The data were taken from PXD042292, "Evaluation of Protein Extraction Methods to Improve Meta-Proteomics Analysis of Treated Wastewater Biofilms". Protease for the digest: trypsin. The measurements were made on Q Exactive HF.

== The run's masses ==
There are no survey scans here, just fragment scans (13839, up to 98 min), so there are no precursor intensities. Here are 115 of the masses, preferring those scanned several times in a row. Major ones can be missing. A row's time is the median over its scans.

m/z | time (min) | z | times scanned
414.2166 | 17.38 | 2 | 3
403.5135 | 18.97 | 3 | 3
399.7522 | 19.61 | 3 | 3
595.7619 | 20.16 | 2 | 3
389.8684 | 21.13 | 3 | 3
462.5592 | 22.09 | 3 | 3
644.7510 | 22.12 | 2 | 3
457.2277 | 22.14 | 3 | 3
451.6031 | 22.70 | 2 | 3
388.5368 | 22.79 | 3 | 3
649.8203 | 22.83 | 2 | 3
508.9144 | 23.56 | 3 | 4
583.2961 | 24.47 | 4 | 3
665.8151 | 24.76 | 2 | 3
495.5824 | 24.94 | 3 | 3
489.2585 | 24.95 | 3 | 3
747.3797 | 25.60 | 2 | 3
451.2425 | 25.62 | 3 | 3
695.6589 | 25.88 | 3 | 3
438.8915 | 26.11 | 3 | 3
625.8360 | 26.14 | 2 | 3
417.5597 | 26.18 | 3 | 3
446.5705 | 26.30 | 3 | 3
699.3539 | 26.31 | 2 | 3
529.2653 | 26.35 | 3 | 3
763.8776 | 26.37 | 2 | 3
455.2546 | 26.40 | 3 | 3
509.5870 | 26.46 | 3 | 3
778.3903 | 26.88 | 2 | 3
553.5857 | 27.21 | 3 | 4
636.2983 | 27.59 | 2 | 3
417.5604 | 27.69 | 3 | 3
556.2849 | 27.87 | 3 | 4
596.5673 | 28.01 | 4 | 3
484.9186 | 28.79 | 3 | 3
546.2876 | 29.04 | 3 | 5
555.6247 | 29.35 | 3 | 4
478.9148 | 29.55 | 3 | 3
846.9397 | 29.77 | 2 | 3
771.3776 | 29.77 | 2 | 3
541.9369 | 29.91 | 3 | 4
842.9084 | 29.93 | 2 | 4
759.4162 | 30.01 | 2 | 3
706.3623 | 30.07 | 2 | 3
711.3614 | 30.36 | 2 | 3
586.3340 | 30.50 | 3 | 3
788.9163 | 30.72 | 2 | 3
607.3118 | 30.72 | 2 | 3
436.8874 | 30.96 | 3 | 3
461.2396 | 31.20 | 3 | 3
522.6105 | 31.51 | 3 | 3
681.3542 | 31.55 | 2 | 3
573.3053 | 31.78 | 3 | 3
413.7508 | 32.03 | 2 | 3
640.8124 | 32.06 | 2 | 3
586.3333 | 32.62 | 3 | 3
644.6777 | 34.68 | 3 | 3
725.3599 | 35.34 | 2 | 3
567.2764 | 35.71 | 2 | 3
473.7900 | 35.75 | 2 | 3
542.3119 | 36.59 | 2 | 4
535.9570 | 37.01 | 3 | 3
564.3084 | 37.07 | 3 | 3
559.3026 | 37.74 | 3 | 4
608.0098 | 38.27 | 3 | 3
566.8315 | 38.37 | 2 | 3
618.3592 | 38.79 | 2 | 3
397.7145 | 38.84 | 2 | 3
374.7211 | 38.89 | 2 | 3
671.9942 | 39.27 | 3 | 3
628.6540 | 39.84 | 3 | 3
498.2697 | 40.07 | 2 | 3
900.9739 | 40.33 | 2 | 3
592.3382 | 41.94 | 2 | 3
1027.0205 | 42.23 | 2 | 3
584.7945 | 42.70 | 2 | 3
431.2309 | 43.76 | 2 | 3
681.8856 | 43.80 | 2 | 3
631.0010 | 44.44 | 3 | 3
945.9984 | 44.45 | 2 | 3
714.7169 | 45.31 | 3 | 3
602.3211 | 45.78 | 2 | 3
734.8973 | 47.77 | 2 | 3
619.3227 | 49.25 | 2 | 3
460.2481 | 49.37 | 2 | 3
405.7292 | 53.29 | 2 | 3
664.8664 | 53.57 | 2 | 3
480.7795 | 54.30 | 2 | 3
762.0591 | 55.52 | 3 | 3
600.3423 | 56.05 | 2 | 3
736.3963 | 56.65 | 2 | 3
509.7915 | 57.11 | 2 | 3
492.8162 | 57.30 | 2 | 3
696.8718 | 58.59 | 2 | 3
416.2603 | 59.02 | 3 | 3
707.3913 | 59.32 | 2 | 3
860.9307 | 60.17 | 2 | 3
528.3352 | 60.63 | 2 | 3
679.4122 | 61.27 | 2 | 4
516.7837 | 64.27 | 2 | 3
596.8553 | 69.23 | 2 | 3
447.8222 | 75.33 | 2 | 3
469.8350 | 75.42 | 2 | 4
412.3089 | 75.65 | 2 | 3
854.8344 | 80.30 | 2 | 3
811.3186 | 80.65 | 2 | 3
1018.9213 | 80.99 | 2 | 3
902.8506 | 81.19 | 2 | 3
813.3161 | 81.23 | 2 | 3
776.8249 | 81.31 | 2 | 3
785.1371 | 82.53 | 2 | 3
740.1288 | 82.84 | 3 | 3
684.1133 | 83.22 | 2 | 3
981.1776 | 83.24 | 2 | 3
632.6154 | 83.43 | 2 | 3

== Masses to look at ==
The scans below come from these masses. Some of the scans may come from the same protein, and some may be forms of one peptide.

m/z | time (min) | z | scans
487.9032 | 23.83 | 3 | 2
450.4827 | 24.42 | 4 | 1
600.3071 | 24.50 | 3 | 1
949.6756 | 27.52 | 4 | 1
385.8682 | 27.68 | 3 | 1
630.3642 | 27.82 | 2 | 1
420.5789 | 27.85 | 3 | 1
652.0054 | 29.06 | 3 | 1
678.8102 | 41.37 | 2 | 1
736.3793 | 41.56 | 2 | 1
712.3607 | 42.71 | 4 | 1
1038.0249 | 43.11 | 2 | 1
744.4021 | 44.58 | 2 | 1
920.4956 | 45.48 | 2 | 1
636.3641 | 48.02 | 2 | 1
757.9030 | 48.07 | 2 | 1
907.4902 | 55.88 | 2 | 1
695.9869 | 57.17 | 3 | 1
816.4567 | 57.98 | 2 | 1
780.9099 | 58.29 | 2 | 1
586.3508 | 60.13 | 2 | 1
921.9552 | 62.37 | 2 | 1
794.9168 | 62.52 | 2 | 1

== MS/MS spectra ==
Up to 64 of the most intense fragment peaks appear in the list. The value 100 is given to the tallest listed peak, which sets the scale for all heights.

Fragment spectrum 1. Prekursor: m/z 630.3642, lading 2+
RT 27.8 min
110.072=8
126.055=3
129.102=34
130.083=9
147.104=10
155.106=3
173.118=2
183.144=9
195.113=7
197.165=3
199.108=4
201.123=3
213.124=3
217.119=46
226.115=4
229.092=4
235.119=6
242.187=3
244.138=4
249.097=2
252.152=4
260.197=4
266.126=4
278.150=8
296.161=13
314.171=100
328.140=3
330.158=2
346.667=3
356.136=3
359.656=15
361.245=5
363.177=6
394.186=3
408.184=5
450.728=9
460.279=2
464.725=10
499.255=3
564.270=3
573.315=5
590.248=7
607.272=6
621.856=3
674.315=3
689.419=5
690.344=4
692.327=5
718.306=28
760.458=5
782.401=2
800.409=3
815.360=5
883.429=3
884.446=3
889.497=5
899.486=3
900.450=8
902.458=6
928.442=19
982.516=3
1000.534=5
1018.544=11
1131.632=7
Explained peaks: 260.197 = y2, 361.245 = y3, 689.419 = y7, 760.458 = y8, 889.497 = y9, 1018.544 = y10, 1131.632 = y11, 242.187 = b2, 800.409 = b8, 899.486 = b9, 1000.534 = b10, 129.102 = y1-H2O, 782.401 = b8-H2O, 982.516 = b10-H2O, 621.856 = parent-NH3++
Proposed sequence: KLEEAGATVTLK
Assignment confidence: good, 90%

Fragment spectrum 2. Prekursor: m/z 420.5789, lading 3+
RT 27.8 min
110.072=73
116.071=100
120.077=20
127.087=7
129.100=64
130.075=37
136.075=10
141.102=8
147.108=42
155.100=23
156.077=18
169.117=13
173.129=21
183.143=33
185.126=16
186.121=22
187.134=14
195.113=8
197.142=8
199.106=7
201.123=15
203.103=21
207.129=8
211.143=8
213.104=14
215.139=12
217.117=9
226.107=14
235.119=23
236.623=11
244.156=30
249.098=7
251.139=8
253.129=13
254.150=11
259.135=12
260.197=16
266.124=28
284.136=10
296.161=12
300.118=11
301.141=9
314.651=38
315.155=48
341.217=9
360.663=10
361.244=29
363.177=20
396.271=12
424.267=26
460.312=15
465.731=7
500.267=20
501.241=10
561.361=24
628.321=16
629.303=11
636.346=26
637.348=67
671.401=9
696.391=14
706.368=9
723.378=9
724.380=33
Explained peaks: 260.197 = y2, 361.244 = y3, 460.312 = y4, 561.361 = y5, 186.121 = b3++, 500.267 = b4, 671.401 = y7-H2O
Proposed sequence: KLEEAGATVTLK
Assignment confidence: good, 90%

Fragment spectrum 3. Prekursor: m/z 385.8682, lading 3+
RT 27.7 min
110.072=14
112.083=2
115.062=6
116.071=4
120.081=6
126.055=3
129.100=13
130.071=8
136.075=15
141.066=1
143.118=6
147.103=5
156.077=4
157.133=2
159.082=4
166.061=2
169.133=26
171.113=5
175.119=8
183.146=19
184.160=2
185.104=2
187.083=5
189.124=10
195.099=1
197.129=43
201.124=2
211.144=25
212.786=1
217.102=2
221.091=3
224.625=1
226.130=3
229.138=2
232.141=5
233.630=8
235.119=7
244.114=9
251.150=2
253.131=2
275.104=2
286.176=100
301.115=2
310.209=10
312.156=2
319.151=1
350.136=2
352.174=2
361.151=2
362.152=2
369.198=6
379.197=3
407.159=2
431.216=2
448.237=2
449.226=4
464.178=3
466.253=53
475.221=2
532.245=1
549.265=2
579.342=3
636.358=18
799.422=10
Explained peaks: 175.119 = y1, 232.141 = y2, 369.198 = y3, 185.104 = y3++, 466.253 = y4, 233.630 = y4++, 579.342 = y5, 636.358 = y6, 799.422 = y7, 171.113 = b2, 352.174 = y3-NH3, 449.226 = y4-NH3, 143.118 = a2, 350.136 = GEY internal, 407.159 = GGEY internal, 110.072 = immonium H, 136.075 = immonium Y
Proposed sequence: IGGEYGIPHGR
Assignment confidence: firm, 99%

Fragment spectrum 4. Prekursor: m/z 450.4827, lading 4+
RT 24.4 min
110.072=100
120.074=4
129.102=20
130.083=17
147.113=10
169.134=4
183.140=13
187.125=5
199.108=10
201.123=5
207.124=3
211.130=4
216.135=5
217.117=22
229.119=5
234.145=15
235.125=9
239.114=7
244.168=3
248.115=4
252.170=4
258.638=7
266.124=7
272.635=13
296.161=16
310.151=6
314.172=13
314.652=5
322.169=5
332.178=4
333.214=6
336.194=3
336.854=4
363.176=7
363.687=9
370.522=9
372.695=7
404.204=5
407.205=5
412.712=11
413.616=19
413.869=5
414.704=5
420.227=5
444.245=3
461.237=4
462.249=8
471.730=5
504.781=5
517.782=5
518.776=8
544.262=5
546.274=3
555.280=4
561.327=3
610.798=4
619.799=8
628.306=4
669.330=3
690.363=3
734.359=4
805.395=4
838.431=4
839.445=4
Explained peaks: 147.113 = y1, 234.145 = y2, 333.214 = y3, 561.327 = y5, 690.363 = y6, 805.395 = y7, 471.730 = y8++, 239.114 = b2, 310.151 = b3, 407.205 = b4, 544.262 = b5, 272.635 = b5++, 322.169 = b6++, 372.695 = b7++, 332.178 = b9+++, 555.280 = b10++, 370.522 = b10+++, 619.799 = b11++, 669.330 = b12++, 129.102 = y1-H2O, 216.135 = y2-H2O, 217.117 = y2-NH3, 444.245 = y4-H2O, 363.687 = b7-H2O++, 839.445 = b8-H2O, 420.227 = b8-H2O++, 546.274 = b10-H2O++, 610.798 = b11-H2O++, 201.123 = VT internal, 229.119 = EV internal, 110.072 = immonium H
Proposed sequence: HTAPHVTLHDEVEVSK
Assignment confidence: firm, 99%

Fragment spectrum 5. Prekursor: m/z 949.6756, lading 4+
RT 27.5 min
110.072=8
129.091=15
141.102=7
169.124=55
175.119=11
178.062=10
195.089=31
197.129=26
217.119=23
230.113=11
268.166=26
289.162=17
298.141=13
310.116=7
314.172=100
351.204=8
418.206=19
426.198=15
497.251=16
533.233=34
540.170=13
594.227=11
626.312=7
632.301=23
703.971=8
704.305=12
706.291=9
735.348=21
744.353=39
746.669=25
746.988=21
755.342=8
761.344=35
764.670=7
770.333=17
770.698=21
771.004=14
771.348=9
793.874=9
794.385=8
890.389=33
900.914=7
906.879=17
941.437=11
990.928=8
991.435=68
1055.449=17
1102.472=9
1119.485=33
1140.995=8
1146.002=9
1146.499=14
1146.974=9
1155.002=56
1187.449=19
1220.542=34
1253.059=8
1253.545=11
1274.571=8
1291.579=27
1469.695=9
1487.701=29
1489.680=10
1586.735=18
Explained peaks: 175.119 = y1, 289.162 = y2, 418.206 = y3, 533.233 = y4, 632.301 = y5, 761.344 = y6, 890.389 = y7, 991.435 = y8, 1119.485 = y9, 1220.542 = y10, 1291.579 = y11, 1487.701 = y13, 744.353 = y13++, 195.089 = b2, 310.116 = b3, 540.170 = b5, 1187.449 = b11, 594.227 = b11++, 906.879 = b17++, 990.928 = b19++, 1055.449 = b20++, 703.971 = b20+++, 1155.002 = b22++, 770.333 = b22+++, 1253.059 = b24++, 1102.472 = y9-NH3, 1469.695 = y13-H2O, 735.348 = y13-H2O++, 1146.002 = b22-H2O++, 197.129 = PV internal, 230.113 = TQ internal, 268.166 = APV internal, 298.141 = EPA internal, 426.198 = PAEQ internal, 626.312 = PAKEEA internal, 110.072 = immonium H, 704.305 = b20+++ isotope, 1146.499 = b22-H2O++ isotope
Proposed sequence: GHDDDSSSKEEPAKEEAPAEQAPVATQTEEVDENR
Assignment confidence: firm, 99%

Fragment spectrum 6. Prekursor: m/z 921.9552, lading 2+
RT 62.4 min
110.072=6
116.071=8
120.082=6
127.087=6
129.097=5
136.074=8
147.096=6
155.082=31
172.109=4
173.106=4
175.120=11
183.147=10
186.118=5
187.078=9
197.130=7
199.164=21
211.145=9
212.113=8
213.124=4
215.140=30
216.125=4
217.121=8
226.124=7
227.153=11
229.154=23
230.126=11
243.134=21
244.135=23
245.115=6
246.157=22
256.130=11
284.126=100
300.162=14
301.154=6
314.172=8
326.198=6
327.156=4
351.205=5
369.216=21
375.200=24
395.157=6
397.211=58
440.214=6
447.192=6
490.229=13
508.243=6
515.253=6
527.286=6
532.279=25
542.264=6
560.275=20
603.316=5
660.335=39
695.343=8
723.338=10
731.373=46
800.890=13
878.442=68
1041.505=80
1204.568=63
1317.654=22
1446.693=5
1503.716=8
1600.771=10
Explained peaks: 175.120 = y1, 246.157 = y2, 375.200 = y3, 490.229 = y4, 603.316 = y5, 660.335 = y6, 731.373 = y7, 878.442 = y8, 1041.505 = y9, 1204.568 = y10, 1317.654 = y11, 1446.693 = y12, 1503.716 = y13, 1600.771 = y14, 800.890 = y14++, 243.134 = b2, 397.211 = b4, 508.243 = b5-H2O, 215.140 = a2, 369.216 = a4, 127.087 = PG-CO internal, 155.082 = PG internal, 284.126 = EPG internal, 560.275 = PGELY internal, 723.338 = PGELYY internal, 120.082 = immonium F, 136.074 = immonium Y
Proposed sequence: LEPGELYYFAGIDEAR
Assignment confidence: good, 90%

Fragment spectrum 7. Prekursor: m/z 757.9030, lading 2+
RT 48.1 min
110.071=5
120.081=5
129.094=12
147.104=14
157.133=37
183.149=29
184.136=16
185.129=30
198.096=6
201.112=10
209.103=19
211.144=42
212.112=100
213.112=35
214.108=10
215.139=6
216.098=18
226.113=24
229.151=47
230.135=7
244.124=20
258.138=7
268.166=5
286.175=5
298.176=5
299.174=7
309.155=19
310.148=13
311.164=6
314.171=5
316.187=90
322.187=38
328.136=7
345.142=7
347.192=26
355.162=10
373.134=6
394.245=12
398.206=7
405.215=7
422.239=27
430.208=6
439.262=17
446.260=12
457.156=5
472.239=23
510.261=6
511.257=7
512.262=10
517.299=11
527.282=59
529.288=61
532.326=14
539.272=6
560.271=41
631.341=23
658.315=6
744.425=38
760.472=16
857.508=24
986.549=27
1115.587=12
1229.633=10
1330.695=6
Explained peaks: 347.192 = y3, 446.260 = y4, 517.299 = y5, 631.341 = y6, 744.425 = y7, 857.508 = y8, 986.549 = y9, 1115.587 = y10, 1229.633 = y11, 1330.695 = y12, 185.129 = b2, 286.175 = b3, 268.166 = b3-H2O, 511.257 = b5-H2O, 157.133 = a2, 345.142 = TNE internal, 373.134 = NEE internal
Proposed sequence: ALTNEEILNAVAEK
Assignment confidence: good, 90%

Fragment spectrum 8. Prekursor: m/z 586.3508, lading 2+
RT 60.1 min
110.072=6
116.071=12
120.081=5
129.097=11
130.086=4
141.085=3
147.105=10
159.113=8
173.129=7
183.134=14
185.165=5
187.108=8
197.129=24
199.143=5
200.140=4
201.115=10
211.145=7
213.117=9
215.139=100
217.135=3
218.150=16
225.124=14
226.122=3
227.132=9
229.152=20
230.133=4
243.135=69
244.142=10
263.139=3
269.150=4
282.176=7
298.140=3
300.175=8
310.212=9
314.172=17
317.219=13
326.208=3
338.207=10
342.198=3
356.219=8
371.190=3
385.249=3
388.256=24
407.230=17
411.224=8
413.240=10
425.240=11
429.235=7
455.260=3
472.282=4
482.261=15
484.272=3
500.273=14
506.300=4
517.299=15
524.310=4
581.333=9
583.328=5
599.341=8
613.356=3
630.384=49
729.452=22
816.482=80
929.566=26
Explained peaks: 218.150 = y2, 317.219 = y3, 388.256 = y4, 517.299 = y5, 630.384 = y6, 729.452 = y7, 816.482 = y8, 929.566 = y9, 243.135 = b2, 356.219 = b3, 130.086 = y1-NH3, 200.140 = y2-H2O, 500.273 = y5-NH3, 613.356 = y6-NH3, 225.124 = b2-H2O, 338.207 = b3-H2O, 425.240 = b4-H2O, 524.310 = b5-H2O, 215.139 = a2, 159.113 = SV-CO internal, 187.108 = SV internal, 314.172 = LEA internal, 371.190 = EAVA internal, 413.240 = VLEA internal, 429.235 = SVLE internal
Proposed sequence: ELISVLEAVAK
Assignment confidence: firm, 99%

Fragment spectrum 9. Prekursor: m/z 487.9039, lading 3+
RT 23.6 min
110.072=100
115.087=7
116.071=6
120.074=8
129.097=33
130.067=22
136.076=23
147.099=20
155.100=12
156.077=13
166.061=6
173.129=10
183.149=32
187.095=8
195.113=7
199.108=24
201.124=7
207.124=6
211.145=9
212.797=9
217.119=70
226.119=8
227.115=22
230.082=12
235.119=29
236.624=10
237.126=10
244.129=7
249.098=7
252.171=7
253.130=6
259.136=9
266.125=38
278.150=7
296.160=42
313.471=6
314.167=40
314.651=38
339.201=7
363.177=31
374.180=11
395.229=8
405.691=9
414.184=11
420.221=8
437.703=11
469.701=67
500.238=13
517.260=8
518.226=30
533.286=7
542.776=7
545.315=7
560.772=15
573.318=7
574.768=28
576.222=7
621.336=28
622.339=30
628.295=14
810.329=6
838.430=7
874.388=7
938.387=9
Explained peaks: no ion series assigned
Proposed sequence: unknown

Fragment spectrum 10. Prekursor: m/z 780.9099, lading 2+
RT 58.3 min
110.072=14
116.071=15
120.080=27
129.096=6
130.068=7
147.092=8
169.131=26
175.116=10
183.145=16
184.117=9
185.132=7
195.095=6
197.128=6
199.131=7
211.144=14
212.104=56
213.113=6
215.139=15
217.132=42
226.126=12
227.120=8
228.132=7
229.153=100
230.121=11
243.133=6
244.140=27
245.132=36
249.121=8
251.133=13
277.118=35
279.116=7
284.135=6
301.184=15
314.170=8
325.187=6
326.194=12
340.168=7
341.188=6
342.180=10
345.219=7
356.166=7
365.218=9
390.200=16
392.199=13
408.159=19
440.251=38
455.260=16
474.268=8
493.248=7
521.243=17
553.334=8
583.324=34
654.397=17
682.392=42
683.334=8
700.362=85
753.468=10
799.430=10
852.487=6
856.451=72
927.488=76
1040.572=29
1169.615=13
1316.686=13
Explained peaks: 175.116 = y1, 474.268 = y4, 700.362 = y6, 799.430 = y7, 856.451 = y8, 927.488 = y9, 1040.572 = y10, 1169.615 = y11, 1316.686 = y12, 245.132 = b2, 392.199 = b3, 521.243 = b4, 683.334 = y6-NH3, 227.120 = b2-H2O, 493.248 = a4, 314.170 = EIA internal, 325.187 = AGVP internal, 390.200 = FEI internal, 408.159 = MFE internal, 120.080 = immonium F
Proposed sequence: IMFEIAGVPEEVAR
Assignment confidence: firm, 99%

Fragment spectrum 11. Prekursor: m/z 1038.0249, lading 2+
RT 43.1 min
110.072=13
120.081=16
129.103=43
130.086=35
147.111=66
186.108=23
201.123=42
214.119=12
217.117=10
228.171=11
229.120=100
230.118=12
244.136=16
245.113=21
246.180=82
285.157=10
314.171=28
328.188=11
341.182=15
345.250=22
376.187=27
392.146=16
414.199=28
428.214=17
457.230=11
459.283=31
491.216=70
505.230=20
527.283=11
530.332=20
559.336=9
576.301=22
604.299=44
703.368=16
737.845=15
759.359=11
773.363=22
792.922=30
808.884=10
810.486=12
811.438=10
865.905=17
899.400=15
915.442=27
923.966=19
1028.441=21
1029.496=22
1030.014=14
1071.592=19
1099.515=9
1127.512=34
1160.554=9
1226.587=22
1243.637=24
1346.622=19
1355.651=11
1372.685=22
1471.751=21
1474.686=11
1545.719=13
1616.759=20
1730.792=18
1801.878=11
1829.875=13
Explained peaks: 147.111 = y1, 246.180 = y2, 345.250 = y3, 530.332 = y5, 1071.592 = y10, 1243.637 = y12, 1372.685 = y13, 1471.751 = y14, 792.922 = y15++, 923.966 = y17++, 229.120 = b2, 376.187 = b3, 491.216 = b4, 604.299 = b5, 703.368 = b6, 1160.554 = b10, 1346.622 = b12, 1474.686 = b13, 737.845 = b13++, 1545.719 = b14, 773.363 = b14++, 1616.759 = b15, 808.884 = b15++, 1730.792 = b16, 865.905 = b16++, 1829.875 = b17, 915.442 = b17++, 129.103 = y1-H2O, 130.086 = y1-NH3, 228.171 = y2-H2O, 1355.651 = y13-NH3, 201.123 = a2, 576.301 = a5, 1801.878 = a17, 214.119 = NV internal, 285.157 = ANV internal, 328.188 = DIV internal, 392.146 = EFD internal, 457.230 = DIVE internal, 505.230 = EFDI internal, 120.081 = immonium F
Proposed sequence: VEFDIVEGDRGEQAANVVK
Assignment confidence: firm, 99%

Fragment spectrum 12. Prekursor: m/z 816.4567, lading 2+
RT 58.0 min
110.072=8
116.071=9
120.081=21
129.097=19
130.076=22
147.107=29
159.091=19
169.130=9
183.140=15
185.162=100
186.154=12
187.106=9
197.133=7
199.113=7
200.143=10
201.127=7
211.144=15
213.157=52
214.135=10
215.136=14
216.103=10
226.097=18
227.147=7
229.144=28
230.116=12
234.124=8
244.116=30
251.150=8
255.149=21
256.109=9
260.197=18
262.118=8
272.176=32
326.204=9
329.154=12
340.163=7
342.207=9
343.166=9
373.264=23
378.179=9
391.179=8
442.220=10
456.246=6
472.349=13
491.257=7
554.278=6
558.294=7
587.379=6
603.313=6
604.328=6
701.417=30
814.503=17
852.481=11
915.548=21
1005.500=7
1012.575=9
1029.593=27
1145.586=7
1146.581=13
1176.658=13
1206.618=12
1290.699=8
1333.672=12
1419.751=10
Explained peaks: 260.197 = y2, 472.349 = y4, 587.379 = y5, 701.417 = y6, 814.503 = y7, 915.548 = y8, 1029.593 = y9, 1176.658 = y10, 1290.699 = y11, 1419.751 = y12, 213.157 = b2, 342.207 = b3, 456.246 = b4, 603.313 = b5, 1012.575 = y9-NH3, 185.162 = a2, 120.081 = immonium F
Proposed sequence: LVENFNTINDVLLK
Assignment confidence: firm, 99%

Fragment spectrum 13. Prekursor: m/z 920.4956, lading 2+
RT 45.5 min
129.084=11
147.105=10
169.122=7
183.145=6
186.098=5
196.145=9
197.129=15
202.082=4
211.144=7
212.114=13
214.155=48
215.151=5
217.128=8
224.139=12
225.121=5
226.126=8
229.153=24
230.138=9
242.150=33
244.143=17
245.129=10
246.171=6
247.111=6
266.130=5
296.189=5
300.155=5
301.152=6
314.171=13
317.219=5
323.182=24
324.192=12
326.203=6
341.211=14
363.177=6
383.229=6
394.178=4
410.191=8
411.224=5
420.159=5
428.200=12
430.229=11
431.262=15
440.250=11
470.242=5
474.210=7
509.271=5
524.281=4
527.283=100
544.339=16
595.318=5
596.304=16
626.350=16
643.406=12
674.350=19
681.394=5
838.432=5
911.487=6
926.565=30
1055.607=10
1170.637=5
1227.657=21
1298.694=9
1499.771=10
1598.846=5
Explained peaks: 317.219 = y3, 431.262 = y4, 544.339 = y5, 643.406 = y6, 926.565 = y9, 1055.607 = y10, 1170.637 = y11, 1227.657 = y12, 1298.694 = y13, 1499.771 = y15, 1598.846 = y16, 242.150 = b2, 229.153 = y2-NH3, 224.139 = b2-H2O, 225.121 = b2-NH3, 324.192 = b3-NH3, 411.224 = b4-NH3, 524.281 = b5-H2O, 595.318 = b6-H2O, 596.304 = b6-NH3, 214.155 = a2, 911.487 = parent-H2O++, 202.082 = SN internal, 301.152 = VSN internal, 383.229 = PSVV internal
Proposed sequence: QIVSNAGDEPSVVINAVK
Assignment confidence: firm, 99%

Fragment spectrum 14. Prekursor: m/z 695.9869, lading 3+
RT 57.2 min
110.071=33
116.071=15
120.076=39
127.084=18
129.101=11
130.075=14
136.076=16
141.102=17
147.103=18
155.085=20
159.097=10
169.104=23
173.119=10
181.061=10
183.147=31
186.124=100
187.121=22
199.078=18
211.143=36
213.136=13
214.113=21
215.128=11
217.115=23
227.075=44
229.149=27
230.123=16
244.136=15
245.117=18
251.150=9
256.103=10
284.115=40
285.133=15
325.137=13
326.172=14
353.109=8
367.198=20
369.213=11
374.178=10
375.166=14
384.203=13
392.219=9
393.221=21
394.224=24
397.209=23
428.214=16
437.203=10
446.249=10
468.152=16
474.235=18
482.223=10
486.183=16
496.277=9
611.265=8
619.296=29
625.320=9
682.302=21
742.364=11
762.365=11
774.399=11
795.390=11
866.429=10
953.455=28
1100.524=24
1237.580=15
Explained peaks: 367.198 = y3, 482.223 = y4, 611.265 = y5, 682.302 = y6, 795.390 = y7, 866.429 = y8, 953.455 = y9, 1100.524 = y10, 1237.580 = y11, 619.296 = y11++, 742.364 = y13++, 129.101 = y1-H2O, 110.071 = immonium H, 136.076 = immonium Y
Proposed sequence: EDGSDVFVHFSAIAEDGYK
Assignment confidence: firm, 99%

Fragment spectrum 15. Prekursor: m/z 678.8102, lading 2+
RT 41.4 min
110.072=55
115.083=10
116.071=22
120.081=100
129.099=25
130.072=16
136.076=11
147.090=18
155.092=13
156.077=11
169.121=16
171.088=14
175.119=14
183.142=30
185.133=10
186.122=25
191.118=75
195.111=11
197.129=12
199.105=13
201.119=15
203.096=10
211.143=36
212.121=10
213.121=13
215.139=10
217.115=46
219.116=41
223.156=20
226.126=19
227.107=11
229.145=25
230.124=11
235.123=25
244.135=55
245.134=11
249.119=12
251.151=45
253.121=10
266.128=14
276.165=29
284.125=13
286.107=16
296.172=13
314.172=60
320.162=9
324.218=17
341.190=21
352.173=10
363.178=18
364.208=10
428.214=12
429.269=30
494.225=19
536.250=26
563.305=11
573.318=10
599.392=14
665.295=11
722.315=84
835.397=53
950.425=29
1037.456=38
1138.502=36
Explained peaks: 175.119 = y1, 276.165 = y2, 536.250 = y4, 665.295 = y5, 722.315 = y6, 835.397 = y7, 950.425 = y8, 1037.456 = y9, 1138.502 = y10, 219.116 = b2, 320.162 = b3, 191.118 = a2, 120.081 = immonium F
Proposed sequence: AFTSDLGEMETR
Assignment confidence: firm, 99%

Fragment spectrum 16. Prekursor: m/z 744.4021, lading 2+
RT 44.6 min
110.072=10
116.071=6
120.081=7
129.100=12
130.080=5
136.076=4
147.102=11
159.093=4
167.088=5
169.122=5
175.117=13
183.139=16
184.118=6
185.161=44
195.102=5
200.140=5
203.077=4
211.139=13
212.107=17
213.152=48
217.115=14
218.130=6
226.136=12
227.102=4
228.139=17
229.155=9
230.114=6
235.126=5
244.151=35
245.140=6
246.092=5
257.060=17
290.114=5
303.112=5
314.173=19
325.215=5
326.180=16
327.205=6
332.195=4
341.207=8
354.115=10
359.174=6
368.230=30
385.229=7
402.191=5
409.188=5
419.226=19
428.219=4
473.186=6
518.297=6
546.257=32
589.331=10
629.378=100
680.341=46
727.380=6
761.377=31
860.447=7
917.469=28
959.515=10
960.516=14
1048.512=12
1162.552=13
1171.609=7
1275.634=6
Explained peaks: 332.195 = y3, 419.226 = y4, 518.297 = y5, 589.331 = y6, 761.377 = y8, 860.447 = y9, 917.469 = y10, 1048.512 = y11, 1162.552 = y12, 1275.634 = y13, 200.140 = y2-H2O
Proposed sequence: IVINMGVGDAVSNAK
Assignment confidence: firm, 99%

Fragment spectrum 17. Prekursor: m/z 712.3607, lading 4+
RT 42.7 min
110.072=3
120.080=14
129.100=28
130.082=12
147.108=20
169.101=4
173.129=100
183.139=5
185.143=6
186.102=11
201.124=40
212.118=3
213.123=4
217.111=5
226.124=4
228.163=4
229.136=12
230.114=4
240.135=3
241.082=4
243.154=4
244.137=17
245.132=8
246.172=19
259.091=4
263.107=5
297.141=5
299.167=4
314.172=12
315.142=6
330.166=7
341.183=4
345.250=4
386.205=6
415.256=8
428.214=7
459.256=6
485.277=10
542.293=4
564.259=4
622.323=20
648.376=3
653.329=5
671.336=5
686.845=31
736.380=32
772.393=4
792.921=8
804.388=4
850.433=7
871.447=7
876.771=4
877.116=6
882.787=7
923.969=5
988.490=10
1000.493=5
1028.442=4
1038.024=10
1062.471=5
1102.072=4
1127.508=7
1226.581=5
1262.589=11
Against scan 11, this peptide measures about 771.38 Da heavier. Shared peaks include that scan's y3, y15++ and y17++. Moved by the same mass: scan 11's b2 to 1000.493 (b9 here), b4 to 1262.589 (b11 here).
Explained peaks: 345.250 = y3, 173.129 = y3++, 622.323 = y12++, 686.845 = y13++, 736.380 = y14++, 792.921 = y15++, 850.433 = y16++, 923.969 = y17++, 988.490 = y18++, 1038.024 = y19++, 1102.072 = y20++, 201.124 = b2, 330.166 = b3, 871.447 = b8, 1000.493 = b9, 1262.589 = b11, 241.082 = EE-H2O internal, 259.091 = EE internal, 120.080 = immonium F
Proposed sequence: SLEEGQKVEFDIVEGDRGEQAANVVK
Assignment confidence: good, 90%

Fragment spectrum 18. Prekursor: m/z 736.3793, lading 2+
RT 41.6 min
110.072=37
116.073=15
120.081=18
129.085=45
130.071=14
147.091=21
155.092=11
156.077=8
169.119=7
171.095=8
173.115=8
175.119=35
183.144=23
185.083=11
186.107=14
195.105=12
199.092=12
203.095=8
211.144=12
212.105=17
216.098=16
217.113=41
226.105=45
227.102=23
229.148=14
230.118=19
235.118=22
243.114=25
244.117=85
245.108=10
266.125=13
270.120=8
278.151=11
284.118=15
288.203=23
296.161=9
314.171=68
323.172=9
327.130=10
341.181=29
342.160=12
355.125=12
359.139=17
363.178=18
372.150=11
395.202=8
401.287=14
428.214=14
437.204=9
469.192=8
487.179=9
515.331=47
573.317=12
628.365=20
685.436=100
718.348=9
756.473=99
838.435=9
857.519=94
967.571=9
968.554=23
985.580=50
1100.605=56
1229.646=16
Explained peaks: 175.119 = y1, 288.203 = y2, 401.287 = y3, 515.331 = y4, 685.436 = y6, 756.473 = y7, 857.519 = y8, 985.580 = y9, 1100.605 = y10, 1229.646 = y11, 372.150 = b4, 487.179 = b5, 967.571 = y9-H2O, 968.554 = y9-NH3, 355.125 = b4-NH3
Proposed sequence: GANEDQTAGINILR
Assignment confidence: firm, 99%

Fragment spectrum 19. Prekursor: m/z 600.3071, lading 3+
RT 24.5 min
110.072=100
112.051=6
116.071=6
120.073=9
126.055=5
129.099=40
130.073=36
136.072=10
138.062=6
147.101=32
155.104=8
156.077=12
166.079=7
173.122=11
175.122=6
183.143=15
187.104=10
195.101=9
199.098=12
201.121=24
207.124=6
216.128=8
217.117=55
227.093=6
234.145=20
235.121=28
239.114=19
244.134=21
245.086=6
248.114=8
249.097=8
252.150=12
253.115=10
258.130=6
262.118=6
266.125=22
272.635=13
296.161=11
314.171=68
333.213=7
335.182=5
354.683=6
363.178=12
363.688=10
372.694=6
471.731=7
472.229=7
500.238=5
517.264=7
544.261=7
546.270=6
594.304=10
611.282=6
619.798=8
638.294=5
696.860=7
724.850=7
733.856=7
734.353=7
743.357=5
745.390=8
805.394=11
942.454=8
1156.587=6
The same neutral mass as scan 4, at another charge and at about the same time. Shared peaks include that scan's b5, b5++, b7++, b11++, y2, y3, y7 and y8++.
Explained peaks: 234.145 = y2, 333.213 = y3, 805.394 = y7, 942.454 = y8, 471.731 = y8++, 1156.587 = y10, 696.860 = y12++, 745.390 = y13++, 239.114 = b2, 544.261 = b5, 272.635 = b5++, 372.694 = b7++, 619.798 = b11++, 733.856 = b13++, 217.117 = y2-NH3, 195.101 = b4-H2O++, 363.688 = b7-H2O++, 546.270 = b10-H2O++, 724.850 = b13-H2O++, 594.304 = parent-H2O+++, 110.072 = immonium H, 472.229 = y8++ isotope, 734.353 = b13++ isotope
Proposed sequence: HTAPHVTLHDEVEVSK
Assignment confidence: firm, 99%

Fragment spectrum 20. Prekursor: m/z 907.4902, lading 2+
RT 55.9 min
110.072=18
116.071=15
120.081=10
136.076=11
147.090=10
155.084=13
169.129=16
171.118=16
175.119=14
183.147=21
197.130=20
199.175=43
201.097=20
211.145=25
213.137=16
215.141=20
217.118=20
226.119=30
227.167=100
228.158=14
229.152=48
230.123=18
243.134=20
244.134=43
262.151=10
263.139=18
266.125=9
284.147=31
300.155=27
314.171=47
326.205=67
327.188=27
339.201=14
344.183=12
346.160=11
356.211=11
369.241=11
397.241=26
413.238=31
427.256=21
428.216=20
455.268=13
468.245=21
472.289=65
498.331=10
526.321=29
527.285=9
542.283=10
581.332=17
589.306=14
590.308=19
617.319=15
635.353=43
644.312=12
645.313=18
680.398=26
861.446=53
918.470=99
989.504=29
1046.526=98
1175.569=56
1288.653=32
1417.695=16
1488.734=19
Explained peaks: 175.119 = y1, 262.151 = y2, 472.289 = y4, 635.353 = y5, 861.446 = y7, 918.470 = y8, 989.504 = y9, 1046.526 = y10, 1175.569 = y11, 1288.653 = y12, 1417.695 = y13, 1488.734 = y14, 526.321 = b5, 498.331 = a5, 226.119 = AGP internal, 300.155 = VAE internal, 314.171 = AEL internal, 413.238 = LVAE internal, 136.076 = immonium Y
Proposed sequence: ILVAELEGAGPEYPLSR
Assignment confidence: firm, 99%

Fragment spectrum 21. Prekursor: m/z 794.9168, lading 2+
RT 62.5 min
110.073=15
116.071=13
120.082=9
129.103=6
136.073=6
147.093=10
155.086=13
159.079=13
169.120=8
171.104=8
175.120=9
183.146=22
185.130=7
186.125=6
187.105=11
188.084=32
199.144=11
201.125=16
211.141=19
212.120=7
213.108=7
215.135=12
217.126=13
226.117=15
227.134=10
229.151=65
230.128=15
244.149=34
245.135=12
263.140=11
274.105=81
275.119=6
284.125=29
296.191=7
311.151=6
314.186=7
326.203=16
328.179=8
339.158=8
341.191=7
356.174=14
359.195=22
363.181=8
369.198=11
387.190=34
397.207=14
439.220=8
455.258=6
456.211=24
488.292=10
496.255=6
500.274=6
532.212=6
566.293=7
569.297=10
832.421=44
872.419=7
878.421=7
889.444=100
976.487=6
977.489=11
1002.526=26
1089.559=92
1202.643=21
Explained peaks: 175.120 = y1, 363.181 = y3, 832.421 = y7, 889.444 = y8, 1002.526 = y9, 1089.559 = y10, 1202.643 = y11, 159.079 = b2, 274.105 = b3, 387.190 = b4, 500.274 = b5, 872.419 = y8-NH3, 569.297 = b6-H2O, 359.195 = a4, 201.125 = IS internal, 245.135 = ML internal
Proposed sequence: SADLISIGPMLQGMR
Assignment confidence: firm, 99%

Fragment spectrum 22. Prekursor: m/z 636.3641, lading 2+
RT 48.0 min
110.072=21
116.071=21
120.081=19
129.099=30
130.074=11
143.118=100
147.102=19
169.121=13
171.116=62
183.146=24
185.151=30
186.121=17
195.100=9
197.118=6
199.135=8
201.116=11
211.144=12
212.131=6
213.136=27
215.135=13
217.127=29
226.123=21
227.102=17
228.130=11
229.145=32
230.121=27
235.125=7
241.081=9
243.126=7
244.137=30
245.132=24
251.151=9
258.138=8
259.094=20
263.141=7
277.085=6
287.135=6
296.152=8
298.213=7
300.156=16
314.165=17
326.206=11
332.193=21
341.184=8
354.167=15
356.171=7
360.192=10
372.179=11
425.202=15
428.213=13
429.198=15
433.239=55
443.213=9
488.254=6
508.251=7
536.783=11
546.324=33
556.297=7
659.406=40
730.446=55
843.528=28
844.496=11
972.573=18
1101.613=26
Explained peaks: 332.193 = y3, 433.239 = y4, 546.324 = y5, 659.406 = y6, 730.446 = y7, 843.528 = y8, 972.573 = y9, 1101.613 = y10, 300.156 = b3, 429.198 = b4, 143.118 = a2, 287.135 = TGQ internal, 298.213 = LAL internal, 354.167 = EEL-H2O internal, 372.179 = EEL internal, 443.213 = EELA internal
Proposed sequence: AVEELALITGQK
Assignment confidence: firm, 99%

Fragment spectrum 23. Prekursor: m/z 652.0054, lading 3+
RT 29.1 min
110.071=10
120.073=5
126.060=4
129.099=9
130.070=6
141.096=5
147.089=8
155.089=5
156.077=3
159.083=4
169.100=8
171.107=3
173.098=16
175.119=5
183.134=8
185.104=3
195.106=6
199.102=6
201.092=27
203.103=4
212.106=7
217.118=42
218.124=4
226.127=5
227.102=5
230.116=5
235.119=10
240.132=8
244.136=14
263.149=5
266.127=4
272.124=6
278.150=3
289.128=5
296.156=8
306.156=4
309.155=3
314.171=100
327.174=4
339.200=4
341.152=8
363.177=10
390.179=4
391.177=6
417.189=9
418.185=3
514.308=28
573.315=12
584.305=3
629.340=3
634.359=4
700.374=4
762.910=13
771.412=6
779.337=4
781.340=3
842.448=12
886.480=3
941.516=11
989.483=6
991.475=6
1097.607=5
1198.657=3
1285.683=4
Explained peaks: 175.119 = y1, 514.308 = y4, 629.340 = y5, 700.374 = y6, 771.412 = y7, 842.448 = y8, 941.516 = y9, 1097.607 = y11, 1198.657 = y12, 1285.683 = y13, 762.910 = y16++, 272.124 = b3
Proposed sequence: AEASAPAASTGVVAAADPNKR
Assignment confidence: firm, 99%

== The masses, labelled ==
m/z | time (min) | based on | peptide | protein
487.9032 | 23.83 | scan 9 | unknown | -
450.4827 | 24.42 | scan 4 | HTAPHVTLHDEVEVSK | aceF
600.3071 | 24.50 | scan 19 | HTAPHVTLHDEVEVSK | aceF
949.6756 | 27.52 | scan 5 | GHDDDSSSKEEPAKEEAPAEQAPVATQTEEVDENR | pdhC
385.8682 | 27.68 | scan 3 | IGGEYGIPHGR | adhE
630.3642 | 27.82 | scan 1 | KLEEAGATVTLK | rplL
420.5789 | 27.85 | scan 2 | KLEEAGATVTLK | rplL
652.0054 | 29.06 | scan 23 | AEASAPAASTGVVAAADPNKR | aceF
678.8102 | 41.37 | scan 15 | AFTSDLGEMETR | aceF
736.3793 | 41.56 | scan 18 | GANEDQTAGINILR | groEL
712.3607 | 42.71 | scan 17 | SLEEGQKVEFDIVEGDRGEQAANVVK | cspC
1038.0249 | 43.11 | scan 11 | VEFDIVEGDRGEQAANVVK | cspC
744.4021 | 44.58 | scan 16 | IVINMGVGDAVSNAK | rplE
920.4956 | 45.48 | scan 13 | QIVSNAGDEPSVVINAVK | groEL
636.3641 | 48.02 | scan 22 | AVEELALITGQK | rplE
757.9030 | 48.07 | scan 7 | ALTNEEILNAVAEK | rplL
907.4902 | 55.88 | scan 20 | ILVAELEGAGPEYPLSR | adhE
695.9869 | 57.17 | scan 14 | EDGSDVFVHFSAIAEDGYK | cspC
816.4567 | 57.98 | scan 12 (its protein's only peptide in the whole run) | LVENFNTINDVLLK | rplA (rests on one peptide)
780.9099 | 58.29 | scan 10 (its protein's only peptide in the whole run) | IMFEIAGVPEEVAR | rplP (rests on one peptide)
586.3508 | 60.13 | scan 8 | ELISVLEAVAK | groEL
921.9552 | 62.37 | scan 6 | LEPGELYYFAGIDEAR | fabZ
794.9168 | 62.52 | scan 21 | SADLISIGPMLQGMR | pta

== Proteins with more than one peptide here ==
- Scans 1, 2 and 7: 2 peptides of Large ribosomal subunit protein bL12 (rplL, S7WFN4, Acinetobacter junii). These scans cover residues 2-15 and 112-123 of its 123 residues.
- Scans 3 and 20: 2 peptides of Aldehyde-alcohol dehydrogenase (adhE, A0A1B4XM55, Enterococcus faecalis). These scans cover residues 330-346 and 733-743 of its 865 residues.
- Scans 4, 15, 19 and 23: 3 peptides of Dihydrolipoamide acetyltransferase component of pyruvate dehydrogenase complex (aceF, A0AC59HRS3, Enterococcus faecalis). These scans cover residues 213-233, 304-315 and 334-349 of its 544 residues.
- Scans 8, 13 and 18: 3 peptides of Chaperonin GroEL (groEL, S7WCK4, Acinetobacter junii). These scans cover residues 232-242, 431-444 and 453-470 of its 544 residues.
- Scans 11, 14 and 17: 3 peptides of Cold shock protein CspA (cspC, O33592, Staphylococcus aureus). These scans cover residues 21-65 of its 66 residues.
- Scans 16 and 22: 2 peptides of Large ribosomal subunit protein uL5 (rplE, Q839F2, Enterococcus faecalis). These scans cover residues 34-48 and 53-64 of its 179 residues.